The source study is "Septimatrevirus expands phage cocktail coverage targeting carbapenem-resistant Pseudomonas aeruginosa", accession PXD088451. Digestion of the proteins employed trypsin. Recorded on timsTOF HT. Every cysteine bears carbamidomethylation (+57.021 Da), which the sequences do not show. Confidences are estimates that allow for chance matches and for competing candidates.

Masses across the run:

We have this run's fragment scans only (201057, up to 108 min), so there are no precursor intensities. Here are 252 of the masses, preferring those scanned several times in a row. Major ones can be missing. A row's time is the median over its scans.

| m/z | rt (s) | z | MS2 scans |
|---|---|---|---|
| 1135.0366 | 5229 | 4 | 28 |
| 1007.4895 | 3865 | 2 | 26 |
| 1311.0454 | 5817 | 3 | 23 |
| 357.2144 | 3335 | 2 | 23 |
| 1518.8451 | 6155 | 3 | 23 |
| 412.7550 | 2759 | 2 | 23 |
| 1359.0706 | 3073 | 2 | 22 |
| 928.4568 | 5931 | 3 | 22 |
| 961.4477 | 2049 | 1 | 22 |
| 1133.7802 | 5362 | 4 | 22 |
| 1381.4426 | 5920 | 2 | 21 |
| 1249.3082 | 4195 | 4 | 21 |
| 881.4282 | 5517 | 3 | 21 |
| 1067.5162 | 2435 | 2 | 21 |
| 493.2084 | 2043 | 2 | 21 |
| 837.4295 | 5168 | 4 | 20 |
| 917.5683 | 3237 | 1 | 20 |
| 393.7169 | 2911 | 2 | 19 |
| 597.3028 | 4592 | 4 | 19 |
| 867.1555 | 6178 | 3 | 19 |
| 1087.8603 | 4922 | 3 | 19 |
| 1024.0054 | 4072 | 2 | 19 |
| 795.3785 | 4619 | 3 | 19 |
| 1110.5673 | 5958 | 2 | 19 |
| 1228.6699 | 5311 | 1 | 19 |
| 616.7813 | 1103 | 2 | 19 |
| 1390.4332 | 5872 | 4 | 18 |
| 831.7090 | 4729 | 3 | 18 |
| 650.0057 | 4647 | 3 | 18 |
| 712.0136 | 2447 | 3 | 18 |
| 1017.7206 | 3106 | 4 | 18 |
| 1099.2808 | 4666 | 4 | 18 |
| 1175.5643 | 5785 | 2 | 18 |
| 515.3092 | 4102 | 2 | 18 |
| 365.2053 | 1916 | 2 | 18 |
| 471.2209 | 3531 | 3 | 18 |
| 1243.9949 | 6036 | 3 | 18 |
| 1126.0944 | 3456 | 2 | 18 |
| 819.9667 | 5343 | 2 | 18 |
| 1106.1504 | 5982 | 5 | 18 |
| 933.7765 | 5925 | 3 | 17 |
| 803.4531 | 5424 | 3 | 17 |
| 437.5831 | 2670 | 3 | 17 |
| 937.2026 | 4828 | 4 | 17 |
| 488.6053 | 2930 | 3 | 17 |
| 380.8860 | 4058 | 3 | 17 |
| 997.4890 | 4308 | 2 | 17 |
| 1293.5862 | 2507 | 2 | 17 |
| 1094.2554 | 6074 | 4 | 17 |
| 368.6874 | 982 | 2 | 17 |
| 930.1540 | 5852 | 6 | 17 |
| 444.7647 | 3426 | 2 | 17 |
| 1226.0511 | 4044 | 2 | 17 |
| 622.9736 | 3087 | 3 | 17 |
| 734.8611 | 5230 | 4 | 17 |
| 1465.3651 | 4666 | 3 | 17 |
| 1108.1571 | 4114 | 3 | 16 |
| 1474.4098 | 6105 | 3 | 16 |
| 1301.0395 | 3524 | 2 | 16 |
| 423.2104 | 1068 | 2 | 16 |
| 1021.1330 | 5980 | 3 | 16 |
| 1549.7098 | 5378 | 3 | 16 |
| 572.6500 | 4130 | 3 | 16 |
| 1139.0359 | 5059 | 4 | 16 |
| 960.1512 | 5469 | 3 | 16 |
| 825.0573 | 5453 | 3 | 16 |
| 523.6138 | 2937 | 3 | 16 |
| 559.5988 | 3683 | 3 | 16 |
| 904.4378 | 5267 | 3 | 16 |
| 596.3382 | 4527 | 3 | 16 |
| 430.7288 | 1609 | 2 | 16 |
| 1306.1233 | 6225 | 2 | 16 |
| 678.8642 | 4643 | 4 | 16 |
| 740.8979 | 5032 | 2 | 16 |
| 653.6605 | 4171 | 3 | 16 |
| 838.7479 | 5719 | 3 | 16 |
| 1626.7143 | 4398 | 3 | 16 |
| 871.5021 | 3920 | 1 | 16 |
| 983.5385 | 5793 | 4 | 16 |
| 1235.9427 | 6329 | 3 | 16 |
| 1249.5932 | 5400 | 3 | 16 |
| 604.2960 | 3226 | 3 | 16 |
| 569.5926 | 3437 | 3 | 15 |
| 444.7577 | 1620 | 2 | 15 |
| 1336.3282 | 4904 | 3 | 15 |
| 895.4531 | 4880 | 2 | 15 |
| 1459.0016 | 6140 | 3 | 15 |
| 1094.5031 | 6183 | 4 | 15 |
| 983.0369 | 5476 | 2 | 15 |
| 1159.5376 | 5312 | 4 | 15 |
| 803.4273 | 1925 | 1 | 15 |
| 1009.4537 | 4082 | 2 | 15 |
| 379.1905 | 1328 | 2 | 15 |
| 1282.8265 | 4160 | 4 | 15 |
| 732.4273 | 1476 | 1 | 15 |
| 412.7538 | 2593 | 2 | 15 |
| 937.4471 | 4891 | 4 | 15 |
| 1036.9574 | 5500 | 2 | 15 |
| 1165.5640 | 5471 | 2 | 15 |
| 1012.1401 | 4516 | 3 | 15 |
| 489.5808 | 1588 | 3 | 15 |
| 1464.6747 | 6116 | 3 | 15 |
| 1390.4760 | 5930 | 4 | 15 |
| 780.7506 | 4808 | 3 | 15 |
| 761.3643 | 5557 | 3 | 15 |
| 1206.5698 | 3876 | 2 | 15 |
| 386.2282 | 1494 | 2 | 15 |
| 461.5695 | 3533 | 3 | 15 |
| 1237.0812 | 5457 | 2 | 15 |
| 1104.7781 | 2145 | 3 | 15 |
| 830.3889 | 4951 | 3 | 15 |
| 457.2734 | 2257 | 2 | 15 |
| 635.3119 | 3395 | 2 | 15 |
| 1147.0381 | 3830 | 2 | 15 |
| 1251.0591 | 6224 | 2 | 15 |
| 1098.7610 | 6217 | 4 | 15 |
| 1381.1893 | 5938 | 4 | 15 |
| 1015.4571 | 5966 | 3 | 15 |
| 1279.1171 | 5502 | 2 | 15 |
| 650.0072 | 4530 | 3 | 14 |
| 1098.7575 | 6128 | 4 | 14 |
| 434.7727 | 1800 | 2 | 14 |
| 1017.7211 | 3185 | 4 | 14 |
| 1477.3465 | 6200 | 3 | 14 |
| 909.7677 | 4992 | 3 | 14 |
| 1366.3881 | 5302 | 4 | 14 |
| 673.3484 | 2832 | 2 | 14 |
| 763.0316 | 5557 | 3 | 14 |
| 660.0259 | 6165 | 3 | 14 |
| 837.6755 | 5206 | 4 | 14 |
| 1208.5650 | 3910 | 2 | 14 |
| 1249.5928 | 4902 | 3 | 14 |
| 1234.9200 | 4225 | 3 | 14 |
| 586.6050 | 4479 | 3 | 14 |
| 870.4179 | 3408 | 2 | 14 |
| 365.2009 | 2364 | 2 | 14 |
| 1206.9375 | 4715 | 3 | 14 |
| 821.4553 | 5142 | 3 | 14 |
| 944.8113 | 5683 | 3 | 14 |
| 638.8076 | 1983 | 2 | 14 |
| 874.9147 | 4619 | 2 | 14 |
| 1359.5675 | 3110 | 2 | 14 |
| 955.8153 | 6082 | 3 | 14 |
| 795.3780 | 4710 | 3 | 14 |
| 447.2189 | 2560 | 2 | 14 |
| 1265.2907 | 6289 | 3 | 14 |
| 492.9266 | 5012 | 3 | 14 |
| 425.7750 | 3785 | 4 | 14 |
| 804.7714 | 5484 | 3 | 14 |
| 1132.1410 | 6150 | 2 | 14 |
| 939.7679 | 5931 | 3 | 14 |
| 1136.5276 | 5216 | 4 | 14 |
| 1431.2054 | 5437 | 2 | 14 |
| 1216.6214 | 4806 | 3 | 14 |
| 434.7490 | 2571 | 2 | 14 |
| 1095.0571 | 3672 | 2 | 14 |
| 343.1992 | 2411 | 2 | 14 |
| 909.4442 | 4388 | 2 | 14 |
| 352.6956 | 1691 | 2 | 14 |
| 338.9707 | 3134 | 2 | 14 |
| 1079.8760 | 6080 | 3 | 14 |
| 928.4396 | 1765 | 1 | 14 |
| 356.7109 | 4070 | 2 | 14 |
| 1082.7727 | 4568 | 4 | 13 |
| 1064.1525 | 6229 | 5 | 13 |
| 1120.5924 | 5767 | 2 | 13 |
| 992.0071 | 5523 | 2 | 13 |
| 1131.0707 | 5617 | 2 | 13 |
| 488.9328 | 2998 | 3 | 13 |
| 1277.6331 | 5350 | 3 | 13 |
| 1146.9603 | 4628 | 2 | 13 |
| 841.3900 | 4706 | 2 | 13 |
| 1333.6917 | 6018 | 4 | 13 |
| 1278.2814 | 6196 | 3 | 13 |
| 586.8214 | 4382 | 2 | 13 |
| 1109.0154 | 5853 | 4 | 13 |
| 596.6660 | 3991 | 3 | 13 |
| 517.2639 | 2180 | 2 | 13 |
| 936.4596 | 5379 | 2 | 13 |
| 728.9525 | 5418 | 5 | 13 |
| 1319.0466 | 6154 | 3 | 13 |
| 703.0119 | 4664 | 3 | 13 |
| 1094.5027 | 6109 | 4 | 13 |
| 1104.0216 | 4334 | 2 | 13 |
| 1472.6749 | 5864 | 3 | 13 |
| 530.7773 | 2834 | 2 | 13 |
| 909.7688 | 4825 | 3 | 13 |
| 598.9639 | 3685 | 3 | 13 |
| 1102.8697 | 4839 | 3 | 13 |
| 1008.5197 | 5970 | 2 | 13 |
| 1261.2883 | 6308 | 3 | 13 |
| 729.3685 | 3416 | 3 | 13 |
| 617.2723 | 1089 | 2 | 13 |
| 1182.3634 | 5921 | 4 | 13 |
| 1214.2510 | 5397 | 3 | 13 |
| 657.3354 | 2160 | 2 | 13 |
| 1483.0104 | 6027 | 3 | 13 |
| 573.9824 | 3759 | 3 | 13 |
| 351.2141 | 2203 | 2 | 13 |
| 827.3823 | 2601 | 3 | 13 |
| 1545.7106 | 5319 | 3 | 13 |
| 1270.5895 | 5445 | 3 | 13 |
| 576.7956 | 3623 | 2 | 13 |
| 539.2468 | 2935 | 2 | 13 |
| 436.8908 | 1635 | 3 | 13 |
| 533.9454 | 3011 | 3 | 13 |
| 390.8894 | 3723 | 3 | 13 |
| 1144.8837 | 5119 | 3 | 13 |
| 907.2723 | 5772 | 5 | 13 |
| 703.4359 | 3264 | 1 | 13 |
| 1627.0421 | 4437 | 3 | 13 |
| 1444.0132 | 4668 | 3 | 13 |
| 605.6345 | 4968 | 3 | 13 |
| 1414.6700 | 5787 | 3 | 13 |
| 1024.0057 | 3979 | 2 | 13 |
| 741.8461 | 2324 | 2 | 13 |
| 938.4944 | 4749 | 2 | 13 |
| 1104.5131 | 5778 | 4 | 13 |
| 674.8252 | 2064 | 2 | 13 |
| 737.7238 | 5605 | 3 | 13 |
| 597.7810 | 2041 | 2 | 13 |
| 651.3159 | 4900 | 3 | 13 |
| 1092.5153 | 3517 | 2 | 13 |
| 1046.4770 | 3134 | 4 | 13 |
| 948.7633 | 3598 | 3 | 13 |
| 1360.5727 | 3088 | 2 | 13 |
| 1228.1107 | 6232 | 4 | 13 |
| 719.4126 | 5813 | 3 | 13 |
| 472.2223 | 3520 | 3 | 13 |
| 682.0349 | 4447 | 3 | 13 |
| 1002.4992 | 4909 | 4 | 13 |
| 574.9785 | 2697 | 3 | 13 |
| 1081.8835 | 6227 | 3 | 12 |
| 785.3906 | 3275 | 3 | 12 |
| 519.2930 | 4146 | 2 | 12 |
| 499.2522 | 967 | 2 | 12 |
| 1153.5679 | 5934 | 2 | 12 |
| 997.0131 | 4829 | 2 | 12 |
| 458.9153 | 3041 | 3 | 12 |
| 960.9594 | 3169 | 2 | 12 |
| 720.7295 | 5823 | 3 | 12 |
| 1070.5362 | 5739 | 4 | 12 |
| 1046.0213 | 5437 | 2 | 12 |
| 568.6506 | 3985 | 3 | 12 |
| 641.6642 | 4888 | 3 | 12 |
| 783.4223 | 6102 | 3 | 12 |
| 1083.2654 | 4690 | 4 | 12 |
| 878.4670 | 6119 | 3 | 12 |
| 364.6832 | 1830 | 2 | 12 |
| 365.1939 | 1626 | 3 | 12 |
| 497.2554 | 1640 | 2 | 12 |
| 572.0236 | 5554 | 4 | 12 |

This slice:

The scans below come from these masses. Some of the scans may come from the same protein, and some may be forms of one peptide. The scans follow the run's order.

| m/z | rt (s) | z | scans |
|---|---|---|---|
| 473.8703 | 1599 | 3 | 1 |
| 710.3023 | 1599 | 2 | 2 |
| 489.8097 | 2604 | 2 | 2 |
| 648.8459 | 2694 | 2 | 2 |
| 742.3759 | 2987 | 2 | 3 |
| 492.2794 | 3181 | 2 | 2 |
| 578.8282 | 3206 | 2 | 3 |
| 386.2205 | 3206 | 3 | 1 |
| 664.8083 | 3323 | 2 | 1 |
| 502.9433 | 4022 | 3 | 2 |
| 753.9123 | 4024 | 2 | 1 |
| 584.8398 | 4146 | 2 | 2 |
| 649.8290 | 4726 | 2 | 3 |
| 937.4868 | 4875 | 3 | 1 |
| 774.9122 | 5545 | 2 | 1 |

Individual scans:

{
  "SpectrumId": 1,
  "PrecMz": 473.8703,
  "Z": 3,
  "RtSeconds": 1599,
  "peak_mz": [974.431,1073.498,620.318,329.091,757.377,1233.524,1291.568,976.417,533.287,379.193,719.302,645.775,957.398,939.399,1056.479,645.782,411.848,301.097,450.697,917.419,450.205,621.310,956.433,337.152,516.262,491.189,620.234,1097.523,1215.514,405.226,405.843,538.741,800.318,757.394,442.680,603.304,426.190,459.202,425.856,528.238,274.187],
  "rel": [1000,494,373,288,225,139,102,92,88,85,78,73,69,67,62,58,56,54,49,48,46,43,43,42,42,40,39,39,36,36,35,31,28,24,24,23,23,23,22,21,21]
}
Fragment ions: y2 = 274.187; b3-H2O = 329.091; y6^2+ = 379.193; y3 = 405.226; y10^3+ = 411.848; y7-H2O^2+ = 450.205; y7-NH3^2+ = 450.697; y7^2+ = 459.202; y4-NH3 = 516.262; y4 = 533.287; y5 = 620.318; y11^2+ = 645.775; y6 = 757.377; y7 = 917.419; y8-NH3 = 957.398; y8 = 974.431; y9-NH3 = 1056.479; y9 = 1073.498; y10-H2O = 1215.514; y10 = 1233.524
Rank 1: EGCVGCHSQMVR
Confidence in the match: 0.99
Close rivals: -

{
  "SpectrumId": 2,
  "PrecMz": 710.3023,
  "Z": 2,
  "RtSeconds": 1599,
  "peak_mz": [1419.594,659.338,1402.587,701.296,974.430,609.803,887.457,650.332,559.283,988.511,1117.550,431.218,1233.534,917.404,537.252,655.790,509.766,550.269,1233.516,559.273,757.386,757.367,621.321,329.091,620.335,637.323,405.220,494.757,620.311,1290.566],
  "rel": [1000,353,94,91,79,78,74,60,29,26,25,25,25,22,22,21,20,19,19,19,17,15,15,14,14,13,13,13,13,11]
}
The same neutral mass as scan 1, at another charge and at about the same time. The peaks in common include scan 1's y3, y5, y6, y7, y8 and y10.
Fragment ions: b3-H2O = 329.091; y3 = 405.220; y9^2+ = 537.252; y5 = 620.311; prec-H2O^2+ = 701.296; y6 = 757.386; y7 = 917.404; y8 = 974.430; y10 = 1233.534; y11 = 1290.566; prec = 1419.594
Rank 1: EGCVGCHSQMVR
Confidence in the match: 0.90
Close rivals: -

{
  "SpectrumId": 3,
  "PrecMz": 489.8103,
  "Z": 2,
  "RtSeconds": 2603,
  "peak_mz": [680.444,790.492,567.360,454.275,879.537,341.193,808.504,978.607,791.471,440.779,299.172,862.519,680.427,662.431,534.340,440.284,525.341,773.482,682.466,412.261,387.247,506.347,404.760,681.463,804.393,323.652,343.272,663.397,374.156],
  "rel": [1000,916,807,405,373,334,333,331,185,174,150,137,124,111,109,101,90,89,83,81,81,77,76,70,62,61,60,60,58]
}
Fragment ions: b3 = 299.172; y3 = 341.193; y7^2+ = 404.760; b4 = 412.261; y4 = 454.275; b5 = 525.341; y5 = 567.360; y6 = 680.444; y7-NH3 = 791.471; y7 = 808.504; y8-NH3 = 862.519; y8 = 879.537; prec = 978.607
Rank 1: VAQLLIGHK
Confidence in the match: 0.99
Close rivals: -

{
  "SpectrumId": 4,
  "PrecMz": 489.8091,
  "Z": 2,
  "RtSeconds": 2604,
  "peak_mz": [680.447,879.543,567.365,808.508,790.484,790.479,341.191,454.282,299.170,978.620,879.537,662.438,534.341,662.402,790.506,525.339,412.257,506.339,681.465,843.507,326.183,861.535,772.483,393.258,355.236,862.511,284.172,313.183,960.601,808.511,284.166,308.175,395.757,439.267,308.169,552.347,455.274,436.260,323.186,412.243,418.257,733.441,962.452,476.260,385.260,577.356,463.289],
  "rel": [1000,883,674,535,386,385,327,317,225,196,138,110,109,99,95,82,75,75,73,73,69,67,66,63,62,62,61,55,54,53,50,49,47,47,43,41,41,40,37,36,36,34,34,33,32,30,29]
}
Same precursor as scan 3 and at about the same time. The peaks in common include scan 3's b4, b5, y3, y4, y5, y6, y7 and y8.
Fragment ions: y2 = 284.172; b3 = 299.170; IGH internal = 308.175; y3-H2O = 323.186; y3 = 341.191; QLL internal = 355.236; b4 = 412.257; y4 = 454.282; b5 = 525.339; y5 = 567.365; y6 = 680.447; y7 = 808.508; y8-NH3 = 862.511; y8 = 879.543
Rank 1: VAQLLIGHK
Confidence in the match: 0.99
Close rivals: -

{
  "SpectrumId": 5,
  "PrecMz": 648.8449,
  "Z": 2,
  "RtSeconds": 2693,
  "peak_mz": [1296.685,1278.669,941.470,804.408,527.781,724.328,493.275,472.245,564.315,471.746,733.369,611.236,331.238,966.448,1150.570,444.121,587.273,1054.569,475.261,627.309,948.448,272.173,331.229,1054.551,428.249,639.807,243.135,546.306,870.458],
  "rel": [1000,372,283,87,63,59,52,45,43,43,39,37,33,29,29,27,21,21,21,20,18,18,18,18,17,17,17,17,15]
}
Fragment ions: b2 = 243.135; y3 = 331.238; y4-H2O = 428.249; b4-H2O = 475.261; b4 = 493.275; y10^2+ = 527.781; b5-H2O = 546.306; b5 = 564.315; y7 = 733.369; y8 = 804.408; y9 = 941.470; b9-H2O = 948.448; b9 = 966.448; y10 = 1054.551; b11 = 1150.570; prec = 1296.685
Rank 1: ELIHAEASDLAK
Confidence in the match: 0.99
Close rivals: -

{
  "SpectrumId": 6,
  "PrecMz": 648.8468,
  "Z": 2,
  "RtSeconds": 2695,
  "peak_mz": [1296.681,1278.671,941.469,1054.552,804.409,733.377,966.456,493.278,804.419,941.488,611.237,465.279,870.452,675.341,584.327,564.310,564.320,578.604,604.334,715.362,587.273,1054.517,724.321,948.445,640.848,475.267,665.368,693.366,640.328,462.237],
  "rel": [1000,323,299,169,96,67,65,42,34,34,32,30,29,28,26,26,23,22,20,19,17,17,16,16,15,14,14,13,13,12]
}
The same precursor as scan 5 and at about the same time. Recurring here: scan 5's b4, b5, b9, y7, y8, y9 and y10.
Fragment ions: y9-H2O^2+ = 462.237; b4-H2O = 475.267; b4 = 493.278; b5 = 564.310; y11^2+ = 584.327; y6 = 604.334; prec-NH3^2+ = 640.328; a6 = 665.368; b6-H2O = 675.341; b6 = 693.366; y7-H2O = 715.362; y7 = 733.377; y8 = 804.409; y9 = 941.469; b9-H2O = 948.445; b9 = 966.456; y10 = 1054.552; prec = 1296.681
Rank 1: ELIHAEASDLAK
Confidence in the match: 0.99
Close rivals: -

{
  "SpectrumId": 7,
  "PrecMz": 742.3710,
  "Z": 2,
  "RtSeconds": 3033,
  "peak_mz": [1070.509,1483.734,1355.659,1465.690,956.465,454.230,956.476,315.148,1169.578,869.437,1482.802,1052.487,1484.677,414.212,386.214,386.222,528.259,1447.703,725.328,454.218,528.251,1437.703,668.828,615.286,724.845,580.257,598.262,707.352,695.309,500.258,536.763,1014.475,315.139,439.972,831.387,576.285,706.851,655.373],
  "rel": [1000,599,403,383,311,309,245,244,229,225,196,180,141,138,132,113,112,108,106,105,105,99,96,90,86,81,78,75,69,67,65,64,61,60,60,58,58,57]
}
Fragment ions: b3 = 315.148; a4 = 386.222; b4 = 414.212; y4 = 454.230; a5 = 500.258; b5 = 528.259; y11-H2O^2+ = 576.285; b6-NH3 = 598.262; b6 = 615.286; y13^2+ = 706.851; y13^2+ 13C = 707.352; b7-H2O = 725.328; y8 = 869.437; y9 = 956.465; y10-H2O = 1052.487; y10 = 1070.509; y11 = 1169.578; y12 = 1355.659
Rank 1: AGWVNSQSSLYGSK
Confidence in the match: 0.90
Close rivals: -

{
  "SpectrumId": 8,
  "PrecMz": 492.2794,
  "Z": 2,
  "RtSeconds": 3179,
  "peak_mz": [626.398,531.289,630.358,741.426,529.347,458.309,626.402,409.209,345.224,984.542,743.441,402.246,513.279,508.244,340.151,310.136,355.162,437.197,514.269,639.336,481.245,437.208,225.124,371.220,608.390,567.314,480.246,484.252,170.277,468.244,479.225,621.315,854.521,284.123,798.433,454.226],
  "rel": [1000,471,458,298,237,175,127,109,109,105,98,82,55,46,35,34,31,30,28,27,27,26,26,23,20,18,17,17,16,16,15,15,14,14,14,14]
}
Fragment ions: b2-H2O = 225.124; DPA internal = 284.123; b3-H2O = 340.151; y3 = 345.224; y7^2+ = 371.220; b4-H2O = 437.208; y4 = 458.309; b5-H2O = 508.244; y5 = 529.347; y6 = 626.398; b6 = 639.336; y7 = 741.426
Rank 1: ELDPALAVR
Confidence in the match: 0.99
Close rivals: -

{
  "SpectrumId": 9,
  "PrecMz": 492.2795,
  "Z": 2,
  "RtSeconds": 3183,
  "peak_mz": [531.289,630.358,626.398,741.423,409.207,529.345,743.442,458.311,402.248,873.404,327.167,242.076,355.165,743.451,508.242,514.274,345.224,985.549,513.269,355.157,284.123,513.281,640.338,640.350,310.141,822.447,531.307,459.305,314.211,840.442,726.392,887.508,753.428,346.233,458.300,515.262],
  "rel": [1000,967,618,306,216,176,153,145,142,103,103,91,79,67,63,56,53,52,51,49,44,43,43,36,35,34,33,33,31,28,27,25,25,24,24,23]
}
The same precursor as scan 8 and at about the same time. Shared peaks include scan 8's y3, y4, y5, y6 and y7.
Fragment ions: DPA internal = 284.123; y3 = 345.224; y4 = 458.311; b5-H2O = 508.242; y5 = 529.345; y6 = 626.398; y7 = 741.423
Rank 1: ELDPALAVR
Confidence in the match: 0.99
Close rivals: -

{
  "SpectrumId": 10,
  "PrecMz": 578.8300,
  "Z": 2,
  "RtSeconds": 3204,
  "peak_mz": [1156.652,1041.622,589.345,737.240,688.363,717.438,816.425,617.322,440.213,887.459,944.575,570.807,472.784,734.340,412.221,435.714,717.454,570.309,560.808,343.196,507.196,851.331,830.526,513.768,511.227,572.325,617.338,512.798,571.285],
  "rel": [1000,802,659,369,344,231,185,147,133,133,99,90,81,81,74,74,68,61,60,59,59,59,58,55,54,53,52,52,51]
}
Fragment ions: a4 = 412.221; b4 = 440.213; y8^2+ = 472.784; y9-NH3^2+ = 512.798; prec-NH3^2+ = 570.309; y5-NH3 = 572.325; y5 = 589.345; y6 = 717.438; y7 = 830.526; y8 = 944.575; y9 = 1041.622; prec = 1156.652
Rank 1: DPNLKPGFLR
Confidence in the match: 0.99
Close rivals: -

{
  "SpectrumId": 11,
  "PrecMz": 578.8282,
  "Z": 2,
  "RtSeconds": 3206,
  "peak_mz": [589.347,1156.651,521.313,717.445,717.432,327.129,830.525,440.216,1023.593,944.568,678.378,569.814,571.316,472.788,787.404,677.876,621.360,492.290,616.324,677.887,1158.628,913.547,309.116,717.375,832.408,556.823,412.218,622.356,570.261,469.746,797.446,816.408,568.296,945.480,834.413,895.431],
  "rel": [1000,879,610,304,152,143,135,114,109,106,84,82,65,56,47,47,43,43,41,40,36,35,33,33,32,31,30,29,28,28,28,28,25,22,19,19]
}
The same precursor as scan 10 and at about the same time. Shared peaks include that scan's b4, y5, y6, y7, y8 and y8^2+.
Fragment ions: b3-H2O = 309.116; b3 = 327.129; a4 = 412.218; b4 = 440.216; y8^2+ = 472.788; y4 = 492.290; y9^2+ = 521.313; y5 = 589.347; y6 = 717.445; y7 = 830.525; y8 = 944.568; prec = 1156.651
Rank 1: DPNLKPGFLR
Confidence in the match: 0.99
Close rivals: -

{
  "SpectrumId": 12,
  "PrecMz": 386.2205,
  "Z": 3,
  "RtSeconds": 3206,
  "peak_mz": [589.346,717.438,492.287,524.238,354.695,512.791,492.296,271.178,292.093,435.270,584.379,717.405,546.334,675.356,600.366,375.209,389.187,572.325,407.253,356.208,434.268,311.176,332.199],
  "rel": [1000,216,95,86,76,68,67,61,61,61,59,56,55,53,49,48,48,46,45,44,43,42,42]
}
The same neutral mass as scan 11, at another charge and at about the same time. Recurring here: scan 11's y4, y5 and y6.
Fragment ions: y2-NH3 = 271.178; y7-NH3^2+ = 407.253; y3 = 435.270; y4 = 492.296; y9-NH3^2+ = 512.791; y5-NH3 = 572.325; y5 = 589.346; y6 = 717.438
Rank 1: DPNLKPGFLR
Confidence in the match: 0.90
Close rivals: -

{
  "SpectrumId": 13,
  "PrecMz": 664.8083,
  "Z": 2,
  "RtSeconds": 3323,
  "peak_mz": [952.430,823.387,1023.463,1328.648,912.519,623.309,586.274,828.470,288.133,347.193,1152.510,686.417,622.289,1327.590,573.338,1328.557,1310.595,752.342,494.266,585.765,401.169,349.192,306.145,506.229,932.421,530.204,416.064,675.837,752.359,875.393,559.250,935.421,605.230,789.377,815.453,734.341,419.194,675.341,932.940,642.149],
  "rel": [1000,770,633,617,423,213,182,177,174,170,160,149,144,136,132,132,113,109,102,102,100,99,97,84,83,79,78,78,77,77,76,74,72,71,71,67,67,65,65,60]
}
Fragment ions: b3-H2O = 288.133; b3 = 306.145; y3 = 347.193; AEAE internal = 401.169; FAEA internal = 419.194; y4 = 494.266; b5 = 506.229; b6-H2O = 559.250; y10^2+ = 585.765; y5 = 623.309; y6-H2O = 734.341; y6 = 752.342; y7 = 823.387; y8 = 952.430; y9 = 1023.463; y10-H2O = 1152.510
Rank 1: ASFAEAEEFAEK
Confidence in the match: 0.99
Close rivals: -

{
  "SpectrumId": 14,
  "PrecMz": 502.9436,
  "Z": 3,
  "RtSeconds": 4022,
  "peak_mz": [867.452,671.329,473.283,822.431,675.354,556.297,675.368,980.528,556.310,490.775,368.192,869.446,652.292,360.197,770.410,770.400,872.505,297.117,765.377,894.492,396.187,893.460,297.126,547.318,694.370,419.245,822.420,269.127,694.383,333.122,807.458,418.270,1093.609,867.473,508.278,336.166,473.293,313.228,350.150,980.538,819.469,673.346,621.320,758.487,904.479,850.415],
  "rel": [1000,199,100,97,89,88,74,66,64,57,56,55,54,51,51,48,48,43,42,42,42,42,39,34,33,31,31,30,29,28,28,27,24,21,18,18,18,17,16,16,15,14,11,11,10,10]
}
Fragment ions: b4-H2O = 297.117; y5^2+ = 336.166; b5-H2O = 396.187; y3 = 419.245; y8^2+ = 490.775; y9^2+ = 547.318; y4 = 556.297; y5 = 671.329; y6 = 770.400; y7-NH3 = 850.415; y7 = 867.452; y8 = 980.538; y9 = 1093.609
Rank 1: EGGAVIIPVDHIMR
Confidence in the match: 0.99
Close rivals: -

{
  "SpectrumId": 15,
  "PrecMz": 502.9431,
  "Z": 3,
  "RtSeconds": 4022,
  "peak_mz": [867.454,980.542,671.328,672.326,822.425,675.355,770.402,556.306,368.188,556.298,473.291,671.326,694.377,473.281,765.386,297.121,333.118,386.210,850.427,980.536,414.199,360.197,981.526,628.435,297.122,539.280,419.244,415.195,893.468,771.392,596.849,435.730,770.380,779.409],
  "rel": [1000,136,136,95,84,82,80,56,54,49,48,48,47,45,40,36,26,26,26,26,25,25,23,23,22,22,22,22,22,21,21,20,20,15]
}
The same precursor as scan 14 and at about the same time. Shared peaks include that scan's y3, y4, y5, y6, y7 and y8.
Fragment ions: b4-H2O = 297.121; b5 = 414.199; y3 = 419.244; y4-NH3 = 539.280; y4 = 556.306; y10^2+ = 596.849; y5 = 671.328; y5 13C = 672.326; y6 = 770.402; y7-NH3 = 850.427; y7 = 867.454; y8 = 980.536
Rank 1: EGGAVIIPVDHIMR
Confidence in the match: 0.99
Close rivals: -

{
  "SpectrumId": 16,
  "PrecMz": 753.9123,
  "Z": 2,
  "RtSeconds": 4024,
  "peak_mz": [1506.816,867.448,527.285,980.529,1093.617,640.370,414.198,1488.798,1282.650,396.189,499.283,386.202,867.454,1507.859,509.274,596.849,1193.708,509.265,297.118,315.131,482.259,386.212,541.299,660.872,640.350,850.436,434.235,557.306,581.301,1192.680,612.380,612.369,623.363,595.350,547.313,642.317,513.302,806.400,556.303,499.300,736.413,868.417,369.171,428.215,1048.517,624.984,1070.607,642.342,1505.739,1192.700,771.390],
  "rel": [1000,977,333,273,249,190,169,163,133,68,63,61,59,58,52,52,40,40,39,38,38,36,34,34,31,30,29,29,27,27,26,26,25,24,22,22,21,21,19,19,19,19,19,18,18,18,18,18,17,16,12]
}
The same neutral mass as scan 14, at another charge and at about the same time. Recurring here: scan 14's y4, y7, y8, y9 and y9^2+.
Fragment ions: b4-H2O = 297.118; b4 = 315.131; a5 = 386.202; b5-H2O = 396.189; b5 = 414.198; y7^2+ = 434.235; y8-NH3^2+ = 482.259; a6 = 499.283; b6-H2O = 509.274; b6 = 527.285; y9^2+ = 547.313; y4 = 556.303; y10^2+ = 596.849; a7 = 612.369; y11-H2O^2+ = 623.363; b7 = 640.370; y12^2+ = 660.872; y7-NH3 = 850.436; y7 = 867.448; y8 = 980.529; y9 = 1093.617; y10 = 1192.680; prec = 1506.816
Rank 1: EGGAVIIPVDHIMR
Confidence in the match: 0.90
Close rivals: -

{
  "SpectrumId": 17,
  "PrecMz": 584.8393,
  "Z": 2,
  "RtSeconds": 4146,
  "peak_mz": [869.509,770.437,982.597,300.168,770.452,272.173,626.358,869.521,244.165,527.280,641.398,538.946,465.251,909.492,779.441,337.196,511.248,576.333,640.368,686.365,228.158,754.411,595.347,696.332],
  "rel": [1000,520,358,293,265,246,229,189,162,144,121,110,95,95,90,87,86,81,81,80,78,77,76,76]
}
Fragment ions: y2 = 244.165; a2 = 272.173; b2 = 300.168; prec-NH3^2+ = 576.333; y6 = 641.398; b6-NH3 = 696.332; y7 = 770.437; y8 = 869.509; y9 = 982.597
Rank 1: WLVEQGLVPK
Confidence in the match: 0.99
Close rivals: -

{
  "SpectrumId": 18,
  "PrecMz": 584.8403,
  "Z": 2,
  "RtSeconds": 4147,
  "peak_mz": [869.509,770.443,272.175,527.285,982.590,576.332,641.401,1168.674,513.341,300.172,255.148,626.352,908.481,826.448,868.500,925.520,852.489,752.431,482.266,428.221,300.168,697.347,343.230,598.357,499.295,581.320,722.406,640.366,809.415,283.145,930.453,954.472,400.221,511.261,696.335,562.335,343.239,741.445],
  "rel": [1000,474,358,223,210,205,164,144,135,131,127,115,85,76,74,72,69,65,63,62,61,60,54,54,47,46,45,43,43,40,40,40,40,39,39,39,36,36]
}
Same precursor as scan 17 and at about the same time. Recurring here: that scan's b2, y6, y7, y8 and y9.
Fragment ions: a2 = 272.175; b2 = 300.172; y3 = 343.230; y5 = 513.341; prec-NH3^2+ = 576.332; y6 = 641.401; b6-NH3 = 696.335; y7-H2O = 752.431; y7 = 770.443; b7-NH3 = 809.415; b7 = 826.448; y8-NH3 = 852.489; y8 = 869.509; b8-NH3 = 908.481; b8 = 925.520; y9 = 982.590; prec = 1168.674
Rank 1: WLVEQGLVPK
Confidence in the match: 0.99
Close rivals: -

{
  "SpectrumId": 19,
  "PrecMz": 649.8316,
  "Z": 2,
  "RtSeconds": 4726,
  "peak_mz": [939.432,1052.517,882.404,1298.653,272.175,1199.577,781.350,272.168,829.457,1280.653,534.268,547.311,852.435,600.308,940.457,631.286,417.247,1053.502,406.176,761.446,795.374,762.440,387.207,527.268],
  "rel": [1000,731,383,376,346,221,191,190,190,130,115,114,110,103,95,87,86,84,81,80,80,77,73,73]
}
Fragment ions: y2 = 272.175; b4 = 417.247; y4 = 534.268; y5-NH3 = 631.286; y6 = 795.374; y7 = 882.404; y8 = 939.432; y9 = 1052.517; y10 = 1199.577; prec = 1298.653
Rank 1: VFIGSFNFDPR
Confidence in the match: 0.99
Close rivals: -

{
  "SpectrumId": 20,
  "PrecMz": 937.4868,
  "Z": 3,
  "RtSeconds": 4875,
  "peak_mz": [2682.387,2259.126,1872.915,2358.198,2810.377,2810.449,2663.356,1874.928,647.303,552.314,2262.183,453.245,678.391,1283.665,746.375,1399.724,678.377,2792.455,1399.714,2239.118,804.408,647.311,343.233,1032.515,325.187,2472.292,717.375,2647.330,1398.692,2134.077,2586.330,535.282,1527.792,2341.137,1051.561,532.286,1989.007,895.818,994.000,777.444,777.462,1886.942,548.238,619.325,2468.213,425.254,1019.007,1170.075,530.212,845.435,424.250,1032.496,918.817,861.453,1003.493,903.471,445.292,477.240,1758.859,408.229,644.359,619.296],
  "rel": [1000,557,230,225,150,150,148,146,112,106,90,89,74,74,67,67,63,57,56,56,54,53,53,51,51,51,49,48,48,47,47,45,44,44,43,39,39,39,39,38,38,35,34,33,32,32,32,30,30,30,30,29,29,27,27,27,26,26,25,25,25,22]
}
Fragment ions: PNI internal = 325.187; y3 = 343.233; a5 = 425.254; b5 = 453.245; b6-NH3 = 535.282; b6 = 552.314; y6 = 678.377; y7 = 777.444; y18^2+ = 1003.493; y12 = 1283.665; y13 = 1398.692; b15 = 1527.792; b18 = 1758.859; b19 = 1886.942; y21 = 2259.126; y22 = 2358.198; b24 = 2468.213; b26-NH3 = 2647.330; y25 = 2682.387; prec = 2810.449
Rank 1: GAPNIVPGVHEVELDGSSQFVSFTPVK
Confidence in the match: 0.90
Close rivals: -

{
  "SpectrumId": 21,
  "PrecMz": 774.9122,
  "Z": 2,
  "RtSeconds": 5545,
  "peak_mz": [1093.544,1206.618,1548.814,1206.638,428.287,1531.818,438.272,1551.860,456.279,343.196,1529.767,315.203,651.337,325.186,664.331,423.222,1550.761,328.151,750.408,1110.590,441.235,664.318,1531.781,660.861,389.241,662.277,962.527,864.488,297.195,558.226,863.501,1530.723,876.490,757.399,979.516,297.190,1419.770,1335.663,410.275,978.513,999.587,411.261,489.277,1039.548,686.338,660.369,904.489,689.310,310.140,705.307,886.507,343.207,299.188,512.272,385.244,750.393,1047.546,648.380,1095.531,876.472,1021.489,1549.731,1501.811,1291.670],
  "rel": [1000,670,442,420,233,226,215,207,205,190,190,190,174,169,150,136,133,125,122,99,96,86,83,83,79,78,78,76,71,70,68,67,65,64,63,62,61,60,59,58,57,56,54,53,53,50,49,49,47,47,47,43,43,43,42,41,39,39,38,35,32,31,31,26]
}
Fragment ions: a4 = 315.203; b4-H2O = 325.186; b4 = 343.196; GTIL internal = 385.244; y3 = 389.241; a5 = 428.287; b5-H2O = 438.272; b5 = 456.279; y5 = 651.337; y11^2+ = 660.369; b7 = 686.338; y6 = 750.408; y7 = 863.501; y8 = 978.513; y8 13C = 979.516; y9 = 1093.544; y10 = 1206.618; prec = 1548.814
Rank 1: AGTILN(deam)DLVDFLEK
Confidence in the match: 0.98
Close rivals: -

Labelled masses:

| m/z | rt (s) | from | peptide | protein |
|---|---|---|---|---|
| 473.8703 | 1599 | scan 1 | EGCVGCHSQMVR | - |
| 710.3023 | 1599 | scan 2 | EGCVGCHSQMVR | - |
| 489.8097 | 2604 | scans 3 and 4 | VAQLLIGHK | Uncharacterized protein (A0A6M4B9U1) |
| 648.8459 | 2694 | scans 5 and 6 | ELIHAEASDLAK | Uncharacterized protein (A0A6M4B9U1) |
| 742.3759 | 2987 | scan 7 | AGWVNSQSSLYGSK | Uncharacterized protein (A0A6M4B9U1) |
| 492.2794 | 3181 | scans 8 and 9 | ELDPALAVR | Uncharacterized protein (A0A6M4B9U1) |
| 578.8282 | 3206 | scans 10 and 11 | DPNLKPGFLR | Uncharacterized protein (A0A6M4B9U1) |
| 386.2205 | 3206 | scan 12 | DPNLKPGFLR | Uncharacterized protein (A0A6M4B9U1) |
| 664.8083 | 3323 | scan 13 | ASFAEAEEFAEK | Uncharacterized protein (A0A6M4B9U1) |
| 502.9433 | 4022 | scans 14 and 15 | EGGAVIIPVDHIMR | Uncharacterized protein (A0A6M4B9U1) |
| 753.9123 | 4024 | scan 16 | EGGAVIIPVDHIMR | Uncharacterized protein (A0A6M4B9U1) |
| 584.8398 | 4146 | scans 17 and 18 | WLVEQGLVPK | - |
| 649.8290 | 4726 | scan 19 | VFIGSFNFDPR | - |
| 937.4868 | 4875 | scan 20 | GAPNIVPGVHEVELDGSSQFVSFTPVK | - |
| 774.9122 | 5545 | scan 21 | AGTILN(deam)DLVDFLEK | Uncharacterized protein (A0A6M4B9U1) |

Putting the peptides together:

- Scans 3, 4, 5, 6, 7, 8, 9, 10, 11, 12, 13, 14, 15, 16 and 21: 8 peptides of Uncharacterized protein (A0A6M4B9U1, Pseudomonas phage Epa15). These scans cover residues 25-34, 38-46, 50-75, 119-144, 221-229 and 233-246 of its 261 residues.